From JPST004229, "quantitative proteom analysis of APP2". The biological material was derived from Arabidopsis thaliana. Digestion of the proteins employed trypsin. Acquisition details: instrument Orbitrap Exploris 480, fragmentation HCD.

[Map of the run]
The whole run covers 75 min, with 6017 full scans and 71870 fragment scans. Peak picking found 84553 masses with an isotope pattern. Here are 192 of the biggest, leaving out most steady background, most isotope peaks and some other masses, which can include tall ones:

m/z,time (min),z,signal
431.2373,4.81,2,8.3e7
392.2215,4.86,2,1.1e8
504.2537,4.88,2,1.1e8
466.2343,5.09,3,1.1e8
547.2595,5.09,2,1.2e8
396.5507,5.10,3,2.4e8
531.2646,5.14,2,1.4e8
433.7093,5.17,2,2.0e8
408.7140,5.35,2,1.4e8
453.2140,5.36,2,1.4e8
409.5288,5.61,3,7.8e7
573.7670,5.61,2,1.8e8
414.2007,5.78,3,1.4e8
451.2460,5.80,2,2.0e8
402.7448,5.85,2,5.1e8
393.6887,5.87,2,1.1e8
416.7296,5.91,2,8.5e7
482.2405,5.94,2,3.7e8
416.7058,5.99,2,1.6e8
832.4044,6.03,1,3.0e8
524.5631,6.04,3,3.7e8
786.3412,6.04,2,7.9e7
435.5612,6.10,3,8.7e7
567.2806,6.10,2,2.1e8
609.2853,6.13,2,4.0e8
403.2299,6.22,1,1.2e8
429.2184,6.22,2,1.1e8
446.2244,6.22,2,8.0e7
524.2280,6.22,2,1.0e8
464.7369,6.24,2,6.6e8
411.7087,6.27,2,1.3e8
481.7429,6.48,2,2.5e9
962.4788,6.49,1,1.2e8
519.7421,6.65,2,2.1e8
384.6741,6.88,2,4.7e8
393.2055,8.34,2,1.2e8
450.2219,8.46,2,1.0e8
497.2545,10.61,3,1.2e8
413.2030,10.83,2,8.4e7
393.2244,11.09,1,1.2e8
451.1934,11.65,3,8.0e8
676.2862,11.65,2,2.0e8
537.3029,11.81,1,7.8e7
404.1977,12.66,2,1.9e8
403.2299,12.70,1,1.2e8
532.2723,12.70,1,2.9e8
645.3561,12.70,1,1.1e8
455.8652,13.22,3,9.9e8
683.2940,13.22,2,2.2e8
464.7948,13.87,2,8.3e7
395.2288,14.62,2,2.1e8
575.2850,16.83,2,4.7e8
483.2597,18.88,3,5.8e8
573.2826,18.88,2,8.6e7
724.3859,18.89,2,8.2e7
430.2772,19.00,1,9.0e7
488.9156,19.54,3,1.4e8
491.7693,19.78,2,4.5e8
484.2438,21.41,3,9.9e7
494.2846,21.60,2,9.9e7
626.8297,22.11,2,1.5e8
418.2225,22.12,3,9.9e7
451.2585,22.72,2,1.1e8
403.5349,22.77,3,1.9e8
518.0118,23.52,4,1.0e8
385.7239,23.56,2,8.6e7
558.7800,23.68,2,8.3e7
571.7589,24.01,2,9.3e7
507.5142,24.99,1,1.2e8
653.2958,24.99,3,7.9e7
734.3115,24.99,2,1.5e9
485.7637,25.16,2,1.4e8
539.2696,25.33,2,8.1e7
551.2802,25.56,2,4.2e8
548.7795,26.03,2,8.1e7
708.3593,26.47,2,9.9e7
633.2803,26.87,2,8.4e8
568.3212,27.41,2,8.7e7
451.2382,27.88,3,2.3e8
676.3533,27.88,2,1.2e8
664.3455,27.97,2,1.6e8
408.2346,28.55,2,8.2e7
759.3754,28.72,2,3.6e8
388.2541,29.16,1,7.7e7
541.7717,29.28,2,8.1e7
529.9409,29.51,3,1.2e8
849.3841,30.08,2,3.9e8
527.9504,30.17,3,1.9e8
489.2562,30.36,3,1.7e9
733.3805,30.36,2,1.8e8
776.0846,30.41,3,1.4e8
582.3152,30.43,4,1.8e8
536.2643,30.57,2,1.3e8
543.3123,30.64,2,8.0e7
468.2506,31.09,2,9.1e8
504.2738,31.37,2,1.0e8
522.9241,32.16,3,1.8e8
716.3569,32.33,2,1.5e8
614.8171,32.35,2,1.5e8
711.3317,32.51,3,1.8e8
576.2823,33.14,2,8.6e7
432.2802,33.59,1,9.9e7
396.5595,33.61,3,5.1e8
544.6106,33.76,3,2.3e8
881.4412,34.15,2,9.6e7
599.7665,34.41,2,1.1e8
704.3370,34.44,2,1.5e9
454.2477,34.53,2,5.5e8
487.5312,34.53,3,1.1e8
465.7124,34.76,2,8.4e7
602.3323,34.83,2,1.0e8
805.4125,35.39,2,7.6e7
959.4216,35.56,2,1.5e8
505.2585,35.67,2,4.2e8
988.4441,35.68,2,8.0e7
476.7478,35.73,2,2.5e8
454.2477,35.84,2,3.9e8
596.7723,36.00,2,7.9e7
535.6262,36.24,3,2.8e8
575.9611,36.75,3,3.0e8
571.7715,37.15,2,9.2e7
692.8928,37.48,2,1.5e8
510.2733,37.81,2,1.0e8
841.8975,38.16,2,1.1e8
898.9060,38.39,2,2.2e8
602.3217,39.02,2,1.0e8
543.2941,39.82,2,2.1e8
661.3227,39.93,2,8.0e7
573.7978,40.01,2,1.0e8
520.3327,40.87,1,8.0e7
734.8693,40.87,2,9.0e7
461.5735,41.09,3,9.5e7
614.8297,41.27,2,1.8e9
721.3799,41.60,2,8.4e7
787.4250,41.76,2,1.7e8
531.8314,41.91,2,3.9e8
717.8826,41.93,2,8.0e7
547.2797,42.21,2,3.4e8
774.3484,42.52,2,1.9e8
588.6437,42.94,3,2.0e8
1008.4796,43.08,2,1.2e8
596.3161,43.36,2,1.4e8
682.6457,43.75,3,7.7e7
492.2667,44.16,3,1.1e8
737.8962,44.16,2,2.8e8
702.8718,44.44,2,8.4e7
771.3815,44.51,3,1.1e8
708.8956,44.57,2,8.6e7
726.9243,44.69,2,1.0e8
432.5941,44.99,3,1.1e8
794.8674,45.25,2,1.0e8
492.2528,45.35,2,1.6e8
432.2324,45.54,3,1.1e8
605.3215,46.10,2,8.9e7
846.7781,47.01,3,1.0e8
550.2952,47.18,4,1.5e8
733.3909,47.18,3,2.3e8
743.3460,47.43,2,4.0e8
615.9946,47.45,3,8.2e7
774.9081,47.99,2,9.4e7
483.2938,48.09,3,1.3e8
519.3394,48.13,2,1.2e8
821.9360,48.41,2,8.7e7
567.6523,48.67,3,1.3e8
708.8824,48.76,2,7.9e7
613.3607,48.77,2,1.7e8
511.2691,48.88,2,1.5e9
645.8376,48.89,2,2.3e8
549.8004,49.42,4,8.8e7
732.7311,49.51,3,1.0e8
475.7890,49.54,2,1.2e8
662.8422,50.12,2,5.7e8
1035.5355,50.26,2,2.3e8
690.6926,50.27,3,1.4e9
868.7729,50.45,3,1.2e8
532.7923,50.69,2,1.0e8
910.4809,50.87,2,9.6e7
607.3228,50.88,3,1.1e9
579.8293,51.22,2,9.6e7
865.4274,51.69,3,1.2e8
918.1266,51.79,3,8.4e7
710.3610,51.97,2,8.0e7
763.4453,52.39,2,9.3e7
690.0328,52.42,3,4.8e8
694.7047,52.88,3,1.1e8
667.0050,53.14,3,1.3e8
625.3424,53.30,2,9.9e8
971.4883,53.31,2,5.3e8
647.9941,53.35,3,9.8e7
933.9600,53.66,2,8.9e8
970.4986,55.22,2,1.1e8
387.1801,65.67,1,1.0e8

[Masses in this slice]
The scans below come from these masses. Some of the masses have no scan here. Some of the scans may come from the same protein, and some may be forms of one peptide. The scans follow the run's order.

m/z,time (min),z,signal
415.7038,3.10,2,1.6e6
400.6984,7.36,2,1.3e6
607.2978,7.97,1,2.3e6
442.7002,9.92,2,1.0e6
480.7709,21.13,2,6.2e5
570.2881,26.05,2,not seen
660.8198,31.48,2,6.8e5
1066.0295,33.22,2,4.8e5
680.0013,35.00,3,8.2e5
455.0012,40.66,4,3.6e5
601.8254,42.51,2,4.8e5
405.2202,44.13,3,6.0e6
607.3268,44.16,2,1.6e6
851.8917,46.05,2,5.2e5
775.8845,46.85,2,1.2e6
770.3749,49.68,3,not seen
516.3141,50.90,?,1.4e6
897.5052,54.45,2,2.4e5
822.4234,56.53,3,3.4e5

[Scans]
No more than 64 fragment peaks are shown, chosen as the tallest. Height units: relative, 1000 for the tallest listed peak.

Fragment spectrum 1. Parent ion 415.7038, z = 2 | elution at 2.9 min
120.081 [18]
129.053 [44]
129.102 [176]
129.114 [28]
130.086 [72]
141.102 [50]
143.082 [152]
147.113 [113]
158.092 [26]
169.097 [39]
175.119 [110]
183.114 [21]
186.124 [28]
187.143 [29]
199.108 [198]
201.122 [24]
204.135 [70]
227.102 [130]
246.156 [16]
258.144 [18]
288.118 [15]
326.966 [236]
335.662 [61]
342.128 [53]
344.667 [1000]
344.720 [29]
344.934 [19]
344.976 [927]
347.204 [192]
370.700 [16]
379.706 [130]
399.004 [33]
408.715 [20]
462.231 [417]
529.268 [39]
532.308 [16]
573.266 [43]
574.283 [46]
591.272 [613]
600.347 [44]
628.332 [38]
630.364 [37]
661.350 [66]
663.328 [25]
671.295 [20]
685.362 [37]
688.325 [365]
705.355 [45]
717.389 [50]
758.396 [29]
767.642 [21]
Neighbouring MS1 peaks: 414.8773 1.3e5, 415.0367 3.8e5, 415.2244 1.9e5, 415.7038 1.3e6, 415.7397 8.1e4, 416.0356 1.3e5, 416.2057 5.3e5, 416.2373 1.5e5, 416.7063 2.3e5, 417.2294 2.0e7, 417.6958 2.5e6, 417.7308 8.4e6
Peaks accounted for:
129.114,imm(R)
141.102,internal-AP-CO
143.082,b2
158.092,y1-NH3
169.097,internal-AP
175.119,y1
199.108,internal-PE-CO
227.102,internal-PE
246.156,y2
288.118,internal-DTA
335.662,y6-H2O++
342.128,internal-PED
344.667,y6++
347.204,y3
462.231,y4
573.266,y5-H2O
591.272,y5
671.295,y6-NH3
688.325,y6
Proposed peptides: {"AAPEDTAR": 0.99}

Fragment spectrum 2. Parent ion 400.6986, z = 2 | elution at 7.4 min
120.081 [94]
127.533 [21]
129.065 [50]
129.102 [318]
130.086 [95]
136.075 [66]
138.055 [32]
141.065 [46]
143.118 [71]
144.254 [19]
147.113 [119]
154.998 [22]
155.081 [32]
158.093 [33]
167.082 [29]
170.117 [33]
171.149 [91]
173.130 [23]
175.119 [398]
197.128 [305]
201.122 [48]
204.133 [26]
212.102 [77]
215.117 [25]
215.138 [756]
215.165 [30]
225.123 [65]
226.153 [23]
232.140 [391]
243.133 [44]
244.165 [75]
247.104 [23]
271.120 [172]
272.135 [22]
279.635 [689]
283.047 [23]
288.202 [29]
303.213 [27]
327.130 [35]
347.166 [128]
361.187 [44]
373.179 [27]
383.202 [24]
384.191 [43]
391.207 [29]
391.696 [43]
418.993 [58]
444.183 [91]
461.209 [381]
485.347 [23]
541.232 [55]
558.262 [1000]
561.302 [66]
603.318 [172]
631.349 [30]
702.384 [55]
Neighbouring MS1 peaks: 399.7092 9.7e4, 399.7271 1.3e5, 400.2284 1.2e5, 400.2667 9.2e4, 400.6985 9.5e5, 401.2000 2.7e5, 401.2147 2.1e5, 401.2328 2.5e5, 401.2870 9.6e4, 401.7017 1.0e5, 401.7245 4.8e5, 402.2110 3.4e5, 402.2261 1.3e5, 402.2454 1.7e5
Peaks accounted for:
158.093,y1-NH3
175.119,y1
212.102,internal-PN
215.138,a2
225.123,b2-H2O
232.140,y2
243.133,b2
271.120,y5-NH3++
279.635,y5++
327.130,internal-PND
347.166,y3
391.696,p-H2O++
444.183,y4-NH3
461.209,y4
541.232,y5-NH3
558.262,y5
Proposed peptides: {"ELPNDGR": 0.99}

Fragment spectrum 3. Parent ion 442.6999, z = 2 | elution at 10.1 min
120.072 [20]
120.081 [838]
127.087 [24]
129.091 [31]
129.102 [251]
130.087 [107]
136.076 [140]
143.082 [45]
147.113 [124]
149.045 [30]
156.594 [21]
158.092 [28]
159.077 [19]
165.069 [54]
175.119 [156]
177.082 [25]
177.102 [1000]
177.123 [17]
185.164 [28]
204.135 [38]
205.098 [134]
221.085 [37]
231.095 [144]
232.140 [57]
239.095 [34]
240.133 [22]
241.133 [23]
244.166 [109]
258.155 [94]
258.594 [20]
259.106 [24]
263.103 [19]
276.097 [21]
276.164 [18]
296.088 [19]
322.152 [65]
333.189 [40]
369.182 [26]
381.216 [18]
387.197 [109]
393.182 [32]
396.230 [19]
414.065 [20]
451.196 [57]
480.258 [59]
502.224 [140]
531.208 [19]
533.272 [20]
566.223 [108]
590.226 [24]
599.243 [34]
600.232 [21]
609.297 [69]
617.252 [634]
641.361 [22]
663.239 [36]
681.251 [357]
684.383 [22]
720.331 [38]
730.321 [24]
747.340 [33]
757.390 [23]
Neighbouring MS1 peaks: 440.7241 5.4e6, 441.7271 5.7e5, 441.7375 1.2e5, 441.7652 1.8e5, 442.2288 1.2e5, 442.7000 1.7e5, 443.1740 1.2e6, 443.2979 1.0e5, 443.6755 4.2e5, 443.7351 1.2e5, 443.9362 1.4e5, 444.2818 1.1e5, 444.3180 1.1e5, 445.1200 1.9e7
Peaks accounted for:
120.081,imm(F)
158.092,y1-NH3
175.119,y1
232.140,y2
333.189,y3
369.182,y6++
480.258,y4
609.297,y5
720.331,y6-NH3
Proposed peptides: {"M(+15.99)QEFTGR": 0.99}

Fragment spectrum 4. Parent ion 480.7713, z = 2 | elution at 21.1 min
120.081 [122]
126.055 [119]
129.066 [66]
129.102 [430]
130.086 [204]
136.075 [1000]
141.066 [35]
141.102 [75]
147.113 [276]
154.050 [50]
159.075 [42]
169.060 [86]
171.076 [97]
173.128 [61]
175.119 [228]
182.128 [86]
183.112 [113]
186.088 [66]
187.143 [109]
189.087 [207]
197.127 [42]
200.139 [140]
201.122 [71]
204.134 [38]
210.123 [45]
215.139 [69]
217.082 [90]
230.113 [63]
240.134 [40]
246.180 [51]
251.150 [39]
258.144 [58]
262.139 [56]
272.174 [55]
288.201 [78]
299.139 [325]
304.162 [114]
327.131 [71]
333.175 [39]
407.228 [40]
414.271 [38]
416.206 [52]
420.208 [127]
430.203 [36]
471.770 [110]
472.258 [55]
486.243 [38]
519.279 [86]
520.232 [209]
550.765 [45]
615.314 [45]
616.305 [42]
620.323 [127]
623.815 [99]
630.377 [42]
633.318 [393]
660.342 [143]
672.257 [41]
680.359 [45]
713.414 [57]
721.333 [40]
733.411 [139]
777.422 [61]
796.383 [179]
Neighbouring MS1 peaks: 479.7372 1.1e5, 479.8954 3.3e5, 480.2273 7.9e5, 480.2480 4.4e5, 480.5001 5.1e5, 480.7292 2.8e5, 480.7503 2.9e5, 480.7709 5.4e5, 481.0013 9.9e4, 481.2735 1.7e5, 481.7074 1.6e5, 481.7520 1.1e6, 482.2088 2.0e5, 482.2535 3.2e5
Peaks accounted for:
129.102,y1-H2O
130.086,y1-NH3
147.113,y1
200.139,a2
210.123,b2-H2O
262.139,y2
333.175,y3
420.208,y4
471.770,p-H2O++
472.258,p-NH3++
519.279,y5
620.323,y6
733.411,y7
Proposed peptides: {"QVLTVSADK": 0.99}

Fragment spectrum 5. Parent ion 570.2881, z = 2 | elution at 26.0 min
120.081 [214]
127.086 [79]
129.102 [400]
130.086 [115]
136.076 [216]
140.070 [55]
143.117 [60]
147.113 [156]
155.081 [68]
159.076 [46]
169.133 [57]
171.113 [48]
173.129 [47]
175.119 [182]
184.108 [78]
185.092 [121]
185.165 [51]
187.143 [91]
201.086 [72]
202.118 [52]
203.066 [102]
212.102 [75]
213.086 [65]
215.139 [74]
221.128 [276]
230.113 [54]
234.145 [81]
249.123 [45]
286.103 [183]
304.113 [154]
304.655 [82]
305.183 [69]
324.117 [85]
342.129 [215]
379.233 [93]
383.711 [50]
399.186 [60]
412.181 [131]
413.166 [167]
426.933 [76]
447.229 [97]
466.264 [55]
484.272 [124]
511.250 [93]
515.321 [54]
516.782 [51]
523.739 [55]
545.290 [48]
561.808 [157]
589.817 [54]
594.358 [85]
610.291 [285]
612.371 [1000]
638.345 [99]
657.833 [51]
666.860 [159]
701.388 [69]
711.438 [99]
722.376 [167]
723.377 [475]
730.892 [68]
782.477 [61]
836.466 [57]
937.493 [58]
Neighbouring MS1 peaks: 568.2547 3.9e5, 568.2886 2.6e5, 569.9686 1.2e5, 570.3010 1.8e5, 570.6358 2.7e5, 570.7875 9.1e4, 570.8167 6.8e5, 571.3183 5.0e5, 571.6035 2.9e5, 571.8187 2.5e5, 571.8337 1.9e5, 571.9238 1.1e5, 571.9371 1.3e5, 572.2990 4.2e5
Peaks accounted for:
136.076,imm(Y)
175.119,y1
203.066,b2
286.103,b3-H2O
304.113,b3
399.186,b4-H2O
447.229,y4
610.291,y5
723.377,y6
836.466,y7
937.493,y8
Proposed peptides: {"SDTILYTNGR": 0.99}
Likely interfering peptide: QTEAVPPIASK (2+), giving y1 147.113, b2 230.113, y2 234.145, y3 305.183, y5 515.321, y6 612.371, y7 711.438, y8 782.477

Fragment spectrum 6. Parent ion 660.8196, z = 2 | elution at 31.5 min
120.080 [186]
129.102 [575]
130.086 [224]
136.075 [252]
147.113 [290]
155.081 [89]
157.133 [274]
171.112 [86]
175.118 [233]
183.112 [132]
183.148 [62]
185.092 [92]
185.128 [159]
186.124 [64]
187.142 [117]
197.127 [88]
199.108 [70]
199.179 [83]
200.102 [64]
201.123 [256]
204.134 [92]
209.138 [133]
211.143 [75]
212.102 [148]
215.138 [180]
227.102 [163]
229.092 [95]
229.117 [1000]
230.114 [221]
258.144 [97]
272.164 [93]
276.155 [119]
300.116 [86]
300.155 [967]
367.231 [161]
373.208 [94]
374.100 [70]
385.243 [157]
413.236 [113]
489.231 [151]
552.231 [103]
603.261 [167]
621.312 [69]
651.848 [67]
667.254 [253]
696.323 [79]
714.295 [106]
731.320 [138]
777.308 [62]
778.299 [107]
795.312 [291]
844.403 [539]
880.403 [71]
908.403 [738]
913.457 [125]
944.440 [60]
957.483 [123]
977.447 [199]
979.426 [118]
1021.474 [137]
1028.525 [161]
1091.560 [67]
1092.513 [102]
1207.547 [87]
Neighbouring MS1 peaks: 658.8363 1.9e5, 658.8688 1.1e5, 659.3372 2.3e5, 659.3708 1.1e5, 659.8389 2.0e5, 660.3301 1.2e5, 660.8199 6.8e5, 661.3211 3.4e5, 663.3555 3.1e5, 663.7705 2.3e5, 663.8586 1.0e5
Peaks accounted for:
129.102,y1-H2O
130.086,y1-NH3
147.113,y1
157.133,internal-AI-CO
185.128,internal-AI
201.123,a2
229.117,b2
258.144,y2-H2O
272.164,a3
276.155,y2
300.155,b3
385.243,a4
413.236,b4
552.231,y4
603.261,y5-CH4SO
667.254,y5
731.320,y6-CH4SO
777.308,y6-H2O
778.299,y6-NH3
795.312,y6
844.403,y7-CH4SO
908.403,y7
957.483,y8-CH4SO
1021.474,y8
1028.525,y9-CH4SO
1092.513,y9
1207.547,y10
Proposed peptides: {"LDAILQDM(+15.99)EEK": 0.99}

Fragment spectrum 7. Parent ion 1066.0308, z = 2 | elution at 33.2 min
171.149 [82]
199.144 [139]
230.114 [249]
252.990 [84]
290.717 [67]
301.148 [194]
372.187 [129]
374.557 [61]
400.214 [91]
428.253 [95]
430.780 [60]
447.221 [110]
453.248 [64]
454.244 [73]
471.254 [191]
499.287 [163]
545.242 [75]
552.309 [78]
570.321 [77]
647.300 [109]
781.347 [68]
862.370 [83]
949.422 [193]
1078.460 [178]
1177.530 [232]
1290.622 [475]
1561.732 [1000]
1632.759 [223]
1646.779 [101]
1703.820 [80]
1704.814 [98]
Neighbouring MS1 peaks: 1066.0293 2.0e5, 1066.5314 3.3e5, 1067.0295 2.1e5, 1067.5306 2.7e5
Peaks accounted for:
171.149,a2
199.144,b2
230.114,internal-TQ
301.148,internal-TQA
372.187,y4-H2O
428.253,b4
447.221,y5
499.287,b5
552.309,b6-H2O
570.321,b6
647.300,y7
949.422,y10
1078.460,y11
1177.530,y12
1290.622,y13
1561.732,y16
1632.759,y17
1703.820,y18
1704.814,y18 isotope
Proposed peptides: {"VVTQAAPSSIVESSQAEGGGEK": 0.90}

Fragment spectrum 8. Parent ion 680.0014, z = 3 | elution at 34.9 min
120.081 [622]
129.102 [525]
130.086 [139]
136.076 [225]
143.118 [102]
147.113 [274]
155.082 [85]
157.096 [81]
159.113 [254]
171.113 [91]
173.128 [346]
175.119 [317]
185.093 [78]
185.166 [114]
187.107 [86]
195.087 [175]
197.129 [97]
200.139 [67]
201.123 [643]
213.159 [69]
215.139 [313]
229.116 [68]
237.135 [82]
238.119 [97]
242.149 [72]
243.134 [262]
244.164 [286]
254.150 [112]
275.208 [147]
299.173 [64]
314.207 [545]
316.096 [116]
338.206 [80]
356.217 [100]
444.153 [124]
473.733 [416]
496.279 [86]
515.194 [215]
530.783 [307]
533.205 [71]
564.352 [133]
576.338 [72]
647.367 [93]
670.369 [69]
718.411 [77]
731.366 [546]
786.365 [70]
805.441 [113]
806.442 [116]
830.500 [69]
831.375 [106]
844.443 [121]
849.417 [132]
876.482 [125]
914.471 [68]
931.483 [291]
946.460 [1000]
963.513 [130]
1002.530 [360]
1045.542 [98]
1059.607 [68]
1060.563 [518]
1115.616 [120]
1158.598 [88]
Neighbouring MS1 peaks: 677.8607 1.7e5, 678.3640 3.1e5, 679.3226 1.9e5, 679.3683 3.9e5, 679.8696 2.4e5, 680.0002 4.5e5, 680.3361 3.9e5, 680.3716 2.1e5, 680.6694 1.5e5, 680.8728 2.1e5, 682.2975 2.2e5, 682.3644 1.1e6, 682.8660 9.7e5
Peaks accounted for:
120.081,imm(F)
129.102,y1-H2O
130.086,y1-NH3
147.113,y1
187.107,y3-NH3++
275.208,y2
299.173,internal-LQG
316.096,b3-H2O
444.153,b4-H2O
515.194,b5-H2O
530.783,y11++
533.205,b5
576.338,y5
647.367,y6
718.411,y7
805.441,y8
806.442,y8 isotope
831.375,b8
844.443,y17-NH3++
876.482,y9
946.460,b19++
963.513,y10
1060.563,y11
Proposed peptides: {"EGM(+15.99)QALQGFPSASAASVDKK": 0.99}

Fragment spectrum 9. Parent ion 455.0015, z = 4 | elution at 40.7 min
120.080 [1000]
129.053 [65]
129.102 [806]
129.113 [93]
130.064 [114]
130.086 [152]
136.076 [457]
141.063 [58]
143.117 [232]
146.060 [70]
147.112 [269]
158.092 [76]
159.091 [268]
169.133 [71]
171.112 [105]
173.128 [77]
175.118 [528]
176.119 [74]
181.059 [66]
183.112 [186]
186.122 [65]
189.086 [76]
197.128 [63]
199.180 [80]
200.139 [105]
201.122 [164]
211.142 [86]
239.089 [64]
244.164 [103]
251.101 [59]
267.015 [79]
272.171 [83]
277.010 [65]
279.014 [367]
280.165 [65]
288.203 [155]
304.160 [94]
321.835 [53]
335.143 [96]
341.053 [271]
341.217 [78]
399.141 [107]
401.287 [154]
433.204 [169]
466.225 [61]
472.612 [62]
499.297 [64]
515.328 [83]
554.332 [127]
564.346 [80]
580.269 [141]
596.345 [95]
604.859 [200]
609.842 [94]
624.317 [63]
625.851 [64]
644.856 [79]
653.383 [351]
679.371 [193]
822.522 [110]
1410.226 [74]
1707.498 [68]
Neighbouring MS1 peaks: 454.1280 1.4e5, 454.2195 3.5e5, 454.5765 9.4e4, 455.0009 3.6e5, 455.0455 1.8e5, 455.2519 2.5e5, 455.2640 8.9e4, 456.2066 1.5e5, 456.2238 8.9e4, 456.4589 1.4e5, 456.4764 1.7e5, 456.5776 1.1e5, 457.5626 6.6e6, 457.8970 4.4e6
Peaks accounted for:
129.113,imm(R)
158.092,y1-NH3
175.118,y1
288.203,y2
335.143,b3-CH4SO
341.217,internal-LNL
399.141,b3
401.287,y3
515.328,y4
554.332,y9++
596.345,y10-NH3++
604.859,y10++
653.383,y11++
822.522,y7
Proposed peptides: {"M(+15.99)NHIPTERPPLNLLR": 0.99}

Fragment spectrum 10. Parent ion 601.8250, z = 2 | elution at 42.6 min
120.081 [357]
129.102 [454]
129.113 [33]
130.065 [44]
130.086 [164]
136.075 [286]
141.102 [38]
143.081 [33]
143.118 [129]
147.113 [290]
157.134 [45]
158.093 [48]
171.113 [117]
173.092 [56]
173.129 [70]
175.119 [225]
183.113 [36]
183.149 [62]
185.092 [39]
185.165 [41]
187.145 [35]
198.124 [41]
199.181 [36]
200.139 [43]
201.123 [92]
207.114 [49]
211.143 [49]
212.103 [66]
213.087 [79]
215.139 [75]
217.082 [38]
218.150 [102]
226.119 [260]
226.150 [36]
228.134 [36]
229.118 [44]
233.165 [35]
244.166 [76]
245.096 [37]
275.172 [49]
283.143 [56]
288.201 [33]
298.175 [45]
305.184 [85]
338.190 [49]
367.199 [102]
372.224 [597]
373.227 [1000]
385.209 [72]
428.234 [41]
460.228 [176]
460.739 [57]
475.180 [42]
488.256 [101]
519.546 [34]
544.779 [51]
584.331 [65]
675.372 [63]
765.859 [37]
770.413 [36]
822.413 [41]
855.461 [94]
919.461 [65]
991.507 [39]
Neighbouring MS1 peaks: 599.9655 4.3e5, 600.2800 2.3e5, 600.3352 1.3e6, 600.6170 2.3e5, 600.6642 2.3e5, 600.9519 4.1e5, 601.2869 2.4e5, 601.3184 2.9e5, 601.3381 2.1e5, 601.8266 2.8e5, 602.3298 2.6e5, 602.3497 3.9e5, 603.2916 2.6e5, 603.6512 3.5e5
Peaks accounted for:
129.102,y1-H2O
130.086,y1-NH3
143.118,a2
147.113,y1
171.113,b2
200.139,y2-H2O
201.123,y2-NH3
218.150,y2
305.184,y3
338.190,y7++
428.234,y9-CH4SO++
460.228,y9++
675.372,y7
822.413,y8
855.461,y9-CH4SO
919.461,y9
Proposed peptides: {"GLIPM(+15.99)LAEGSAK": 0.99}

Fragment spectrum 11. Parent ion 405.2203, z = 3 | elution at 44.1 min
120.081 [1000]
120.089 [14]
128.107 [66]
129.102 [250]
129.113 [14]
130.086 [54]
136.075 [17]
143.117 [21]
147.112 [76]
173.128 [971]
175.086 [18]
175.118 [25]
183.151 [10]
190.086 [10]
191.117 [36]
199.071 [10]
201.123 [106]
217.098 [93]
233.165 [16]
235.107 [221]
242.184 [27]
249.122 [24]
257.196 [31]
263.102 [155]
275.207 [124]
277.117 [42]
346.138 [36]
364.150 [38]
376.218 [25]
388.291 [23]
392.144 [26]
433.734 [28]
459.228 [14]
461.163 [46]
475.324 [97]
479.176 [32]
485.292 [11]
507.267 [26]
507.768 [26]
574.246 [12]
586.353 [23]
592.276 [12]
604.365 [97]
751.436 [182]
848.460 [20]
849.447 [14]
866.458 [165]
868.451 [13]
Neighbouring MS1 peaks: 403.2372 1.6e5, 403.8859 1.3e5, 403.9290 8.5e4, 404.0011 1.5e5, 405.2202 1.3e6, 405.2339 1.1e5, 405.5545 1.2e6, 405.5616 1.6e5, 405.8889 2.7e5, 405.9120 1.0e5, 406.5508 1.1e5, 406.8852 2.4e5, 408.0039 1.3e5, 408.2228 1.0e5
Peaks accounted for:
120.081,imm(F)
129.102,y1-H2O
130.086,y1-NH3
147.112,y1
173.128,a2
201.123,b2
235.107,internal-FD-CO
242.184,internal-IK
249.122,internal-FE-CO
257.196,y2-H2O
263.102,internal-FD
275.207,y2
277.117,internal-FE
346.138,internal-FES-H2O
364.150,internal-FES
376.218,y6++
388.291,y3
392.144,internal-DFE
433.734,y7++
475.324,y4
479.176,internal-DFES
507.267,y8++
507.768,y8++ isotope
586.353,y5-H2O
592.276,b5-H2O
604.365,y5
751.436,y6
866.458,y7
Proposed peptides: {"SIFDFESIKK": 0.99}

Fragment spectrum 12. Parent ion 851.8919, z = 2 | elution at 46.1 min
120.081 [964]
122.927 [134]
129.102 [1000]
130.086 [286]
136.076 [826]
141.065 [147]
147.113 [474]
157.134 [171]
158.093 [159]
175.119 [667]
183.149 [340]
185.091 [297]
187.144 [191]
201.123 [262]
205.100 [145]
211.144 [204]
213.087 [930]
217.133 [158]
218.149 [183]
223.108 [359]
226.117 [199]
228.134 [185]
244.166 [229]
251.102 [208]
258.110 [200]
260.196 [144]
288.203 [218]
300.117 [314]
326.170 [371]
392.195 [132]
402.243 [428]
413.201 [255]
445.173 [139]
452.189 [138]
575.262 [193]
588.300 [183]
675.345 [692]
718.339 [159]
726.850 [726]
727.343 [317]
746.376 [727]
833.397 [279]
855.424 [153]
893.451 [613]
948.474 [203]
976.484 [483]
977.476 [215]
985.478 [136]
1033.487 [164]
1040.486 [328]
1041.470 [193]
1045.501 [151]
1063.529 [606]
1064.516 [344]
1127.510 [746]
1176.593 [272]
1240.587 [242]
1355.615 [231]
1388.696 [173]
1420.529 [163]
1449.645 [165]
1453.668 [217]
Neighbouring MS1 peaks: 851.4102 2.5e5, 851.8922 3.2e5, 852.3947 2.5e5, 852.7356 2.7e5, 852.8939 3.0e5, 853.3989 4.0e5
Peaks accounted for:
120.081,imm(F)
136.076,imm(Y)
158.093,y1-NH3
175.119,y1
185.091,internal-SP
201.123,internal-LS
213.087,internal-PD
223.108,a2
228.134,internal-LN
251.102,b2
300.117,internal-SPD
326.170,internal-PDL
402.243,y3
413.201,internal-SPDL
445.173,b4-H2O
588.300,y5
675.345,y6
718.339,y13-NH3++
726.850,y13++
746.376,y7
893.451,y8
976.484,y9-CH4SO
1040.486,y9
1127.510,y10
1176.593,y11-CH4SO
1240.587,y11
1355.615,y12
Proposed peptides: {"YSPDLSM(+15.99)FASADLNR": 0.99}

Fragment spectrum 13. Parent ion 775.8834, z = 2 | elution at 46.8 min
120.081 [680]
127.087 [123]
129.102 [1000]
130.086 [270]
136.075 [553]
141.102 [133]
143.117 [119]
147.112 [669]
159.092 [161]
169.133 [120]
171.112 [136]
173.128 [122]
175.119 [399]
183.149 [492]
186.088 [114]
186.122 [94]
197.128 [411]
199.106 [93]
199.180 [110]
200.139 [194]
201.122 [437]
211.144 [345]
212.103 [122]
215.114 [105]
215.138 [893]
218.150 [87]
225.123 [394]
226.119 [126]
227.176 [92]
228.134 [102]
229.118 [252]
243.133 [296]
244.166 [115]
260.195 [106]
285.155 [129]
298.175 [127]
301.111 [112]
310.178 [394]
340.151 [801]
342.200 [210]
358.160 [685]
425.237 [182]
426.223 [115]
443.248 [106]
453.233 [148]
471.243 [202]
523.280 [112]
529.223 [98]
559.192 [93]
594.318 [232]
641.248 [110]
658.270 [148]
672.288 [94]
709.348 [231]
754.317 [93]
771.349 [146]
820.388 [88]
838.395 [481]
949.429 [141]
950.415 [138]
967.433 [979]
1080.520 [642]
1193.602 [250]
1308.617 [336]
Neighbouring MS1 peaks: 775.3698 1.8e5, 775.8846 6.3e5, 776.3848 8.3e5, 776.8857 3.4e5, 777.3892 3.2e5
Peaks accounted for:
129.102,y1-H2O
130.086,y1-NH3
136.075,imm(Y)
147.112,y1
186.088,internal-AN
199.180,internal-LL-CO
201.122,internal-LD-CO
215.138,a2
225.123,b2-H2O
227.176,internal-LL
229.118,internal-LD
243.133,b2
285.155,internal-ANV
301.111,internal-DAN
310.178,y2
340.151,b3-H2O
342.200,internal-LDL
358.160,b3
443.248,a4
453.233,b4-H2O
471.243,b4
523.280,y4
594.318,y5
709.348,y6
820.388,y7-H2O
838.395,y7
949.429,y8-H2O
950.415,y8-NH3
967.433,y8
1080.520,y9
1193.602,y10
1308.617,y11
Proposed peptides: {"ELDLLEEDANVYK": 0.99}

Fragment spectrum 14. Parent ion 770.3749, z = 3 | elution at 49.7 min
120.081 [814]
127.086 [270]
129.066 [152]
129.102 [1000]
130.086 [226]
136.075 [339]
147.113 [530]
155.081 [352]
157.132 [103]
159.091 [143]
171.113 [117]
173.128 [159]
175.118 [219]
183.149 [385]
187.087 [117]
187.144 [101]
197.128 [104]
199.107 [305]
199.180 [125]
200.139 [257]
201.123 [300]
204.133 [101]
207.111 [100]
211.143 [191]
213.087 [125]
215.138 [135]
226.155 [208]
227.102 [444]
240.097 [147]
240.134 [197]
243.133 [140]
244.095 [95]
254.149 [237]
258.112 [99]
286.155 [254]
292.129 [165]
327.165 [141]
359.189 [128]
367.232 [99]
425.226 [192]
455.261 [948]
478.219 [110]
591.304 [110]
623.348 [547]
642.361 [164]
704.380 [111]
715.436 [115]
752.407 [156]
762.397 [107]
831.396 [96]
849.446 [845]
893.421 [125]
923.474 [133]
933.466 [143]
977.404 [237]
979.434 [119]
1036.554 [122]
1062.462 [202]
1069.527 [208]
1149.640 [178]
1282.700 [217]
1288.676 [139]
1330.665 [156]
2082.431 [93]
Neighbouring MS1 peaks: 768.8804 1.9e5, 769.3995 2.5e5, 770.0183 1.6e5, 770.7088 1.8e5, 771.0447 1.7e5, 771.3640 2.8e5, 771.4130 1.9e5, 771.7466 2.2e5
Peaks accounted for:
120.081,imm(F)
129.102,y1-H2O
130.086,y1-NH3
147.113,y1
159.091,imm(W)
286.155,b2
425.226,y8++
455.261,y4
623.348,y6
849.446,y8
977.404,b8
Proposed peptides: {"VWFGNEEDLEQLPEPAPPNK": 0.90}

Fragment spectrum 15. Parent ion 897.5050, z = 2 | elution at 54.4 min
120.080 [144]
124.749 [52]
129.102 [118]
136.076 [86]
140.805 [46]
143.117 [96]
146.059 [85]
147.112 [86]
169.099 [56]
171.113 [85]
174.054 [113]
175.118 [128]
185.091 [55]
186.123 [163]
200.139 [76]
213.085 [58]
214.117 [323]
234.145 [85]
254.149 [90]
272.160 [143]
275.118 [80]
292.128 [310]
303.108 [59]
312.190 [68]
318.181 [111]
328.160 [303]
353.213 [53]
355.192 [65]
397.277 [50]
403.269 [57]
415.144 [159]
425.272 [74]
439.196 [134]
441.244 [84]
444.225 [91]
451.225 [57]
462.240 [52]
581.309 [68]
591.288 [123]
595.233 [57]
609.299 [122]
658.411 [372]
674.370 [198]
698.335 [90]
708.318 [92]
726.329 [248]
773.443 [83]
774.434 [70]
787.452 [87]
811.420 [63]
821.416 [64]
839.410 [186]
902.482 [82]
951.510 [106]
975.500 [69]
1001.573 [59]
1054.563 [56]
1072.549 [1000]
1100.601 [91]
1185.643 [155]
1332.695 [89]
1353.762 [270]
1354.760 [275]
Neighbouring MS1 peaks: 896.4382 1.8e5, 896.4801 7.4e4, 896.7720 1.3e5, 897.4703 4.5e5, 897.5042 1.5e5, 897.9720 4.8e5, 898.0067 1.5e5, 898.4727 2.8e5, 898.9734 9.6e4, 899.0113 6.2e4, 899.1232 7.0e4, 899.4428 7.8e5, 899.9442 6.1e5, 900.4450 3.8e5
Peaks accounted for:
129.102,y1-H2O
147.112,y1
186.123,a2
214.117,b2
254.149,internal-PGV
312.190,internal-LPT
328.160,b3
425.272,internal-LPTL
441.244,b4
674.370,y6
787.452,y7
902.482,y8
1100.601,y10
1353.762,y13
1354.760,y13 isotope
Proposed peptides: {"NVNLPGVVVDLPTLTDK": 0.99}

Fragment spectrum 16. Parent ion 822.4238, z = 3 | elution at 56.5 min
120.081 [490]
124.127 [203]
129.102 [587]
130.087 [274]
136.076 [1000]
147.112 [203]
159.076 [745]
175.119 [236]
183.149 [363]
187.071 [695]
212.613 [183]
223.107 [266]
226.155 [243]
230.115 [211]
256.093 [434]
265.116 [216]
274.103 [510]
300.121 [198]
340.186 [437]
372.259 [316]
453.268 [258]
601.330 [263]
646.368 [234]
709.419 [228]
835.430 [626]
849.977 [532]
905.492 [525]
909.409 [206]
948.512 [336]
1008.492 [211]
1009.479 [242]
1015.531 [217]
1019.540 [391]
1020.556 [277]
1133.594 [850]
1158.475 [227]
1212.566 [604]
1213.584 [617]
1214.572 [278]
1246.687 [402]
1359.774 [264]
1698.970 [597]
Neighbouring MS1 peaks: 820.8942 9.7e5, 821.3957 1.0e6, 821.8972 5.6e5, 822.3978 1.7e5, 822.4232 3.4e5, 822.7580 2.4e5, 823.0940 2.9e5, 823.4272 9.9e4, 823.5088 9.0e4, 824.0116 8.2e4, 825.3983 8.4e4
Peaks accounted for:
120.081,imm(F)
129.102,y1-H2O
130.087,y1-NH3
136.076,imm(Y)
147.112,y1
159.076,a2
187.071,b2
226.155,internal-PK
230.115,internal-TQ
256.093,b3-H2O
265.116,internal-YT
274.103,b3
340.186,internal-PLE
372.259,y3
453.268,internal-PLEL
601.330,y5
835.430,y7
849.977,y15++
905.492,y16-NH3++
948.512,y8
1019.540,y9
1133.594,y10
1246.687,y11
1359.774,y12
Proposed peptides: {"DASYTTQPLELLNALSFDNPKK": 0.99}

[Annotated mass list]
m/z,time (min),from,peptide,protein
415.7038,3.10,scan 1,AAPEDTAR,RPL4
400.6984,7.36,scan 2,ELPNDGR,MAH20.13
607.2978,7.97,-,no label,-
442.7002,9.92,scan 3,M(+15.99)QEFTGR,At1g70730
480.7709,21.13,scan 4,QVLTVSADK,AIP1-2
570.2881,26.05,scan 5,SDTILYTNGR,AIP1-2
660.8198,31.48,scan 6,LDAILQDM(+15.99)EEK,PFD6
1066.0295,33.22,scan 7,VVTQAAPSSIVESSQAEGGGEK,BIG5
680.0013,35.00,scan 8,EGM(+15.99)QALQGFPSASAASVDKK,IMPA1
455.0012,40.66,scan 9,M(+15.99)NHIPTERPPLNLLR,BIG5
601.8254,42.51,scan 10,GLIPM(+15.99)LAEGSAK,MAH20.13
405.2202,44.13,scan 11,SIFDFESIKK,At1g70730
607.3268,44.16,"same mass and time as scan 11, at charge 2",SIFDFESIKK,At1g70730
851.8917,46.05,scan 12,YSPDLSM(+15.99)FASADLNR,AIP1-2
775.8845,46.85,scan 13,ELDLLEEDANVYK,PFD6
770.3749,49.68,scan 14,VWFGNEEDLEQLPEPAPPNK,F24G16.250
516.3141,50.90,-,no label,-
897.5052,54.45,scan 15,NVNLPGVVVDLPTLTDK,MAH20.13
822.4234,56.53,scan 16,DASYTTQPLELLNALSFDNPKK,BIG5

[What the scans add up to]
- Scans 2, 10 and 15: 3 peptides of Pyruvate kinase (MAH20.13, Q9FNN1). These scans cover residues 12-18, 177-193 and 451-462 of its 510 residues.
- Scans 3 and 11: 2 peptides of Probable phosphoglucomutase, cytoplasmic 2 (At1g70730, Q9SGC1). These scans cover residues 207-216 and 572-578 of its 585 residues.
- Scans 4, 5 and 12: 3 peptides of Actin-interacting protein 1-2 (AIP1-2, Q9LV35). These scans cover residues 27-36, 246-254 and 499-513 of its 609 residues.
- Scans 6 and 13: 2 peptides of Prefoldin subunit 6 (PFD6, Q2HIK4). These scans cover residues 50-62 and 94-104 of its 129 residues.
- Scans 7, 9 and 16: 3 peptides of Brefeldin A-inhibited guanine nucleotide-exchange protein 5 (BIG5, F4IXW2). These scans cover residues 39-60, 1382-1403 and 1594-1608 of its 1739 residues.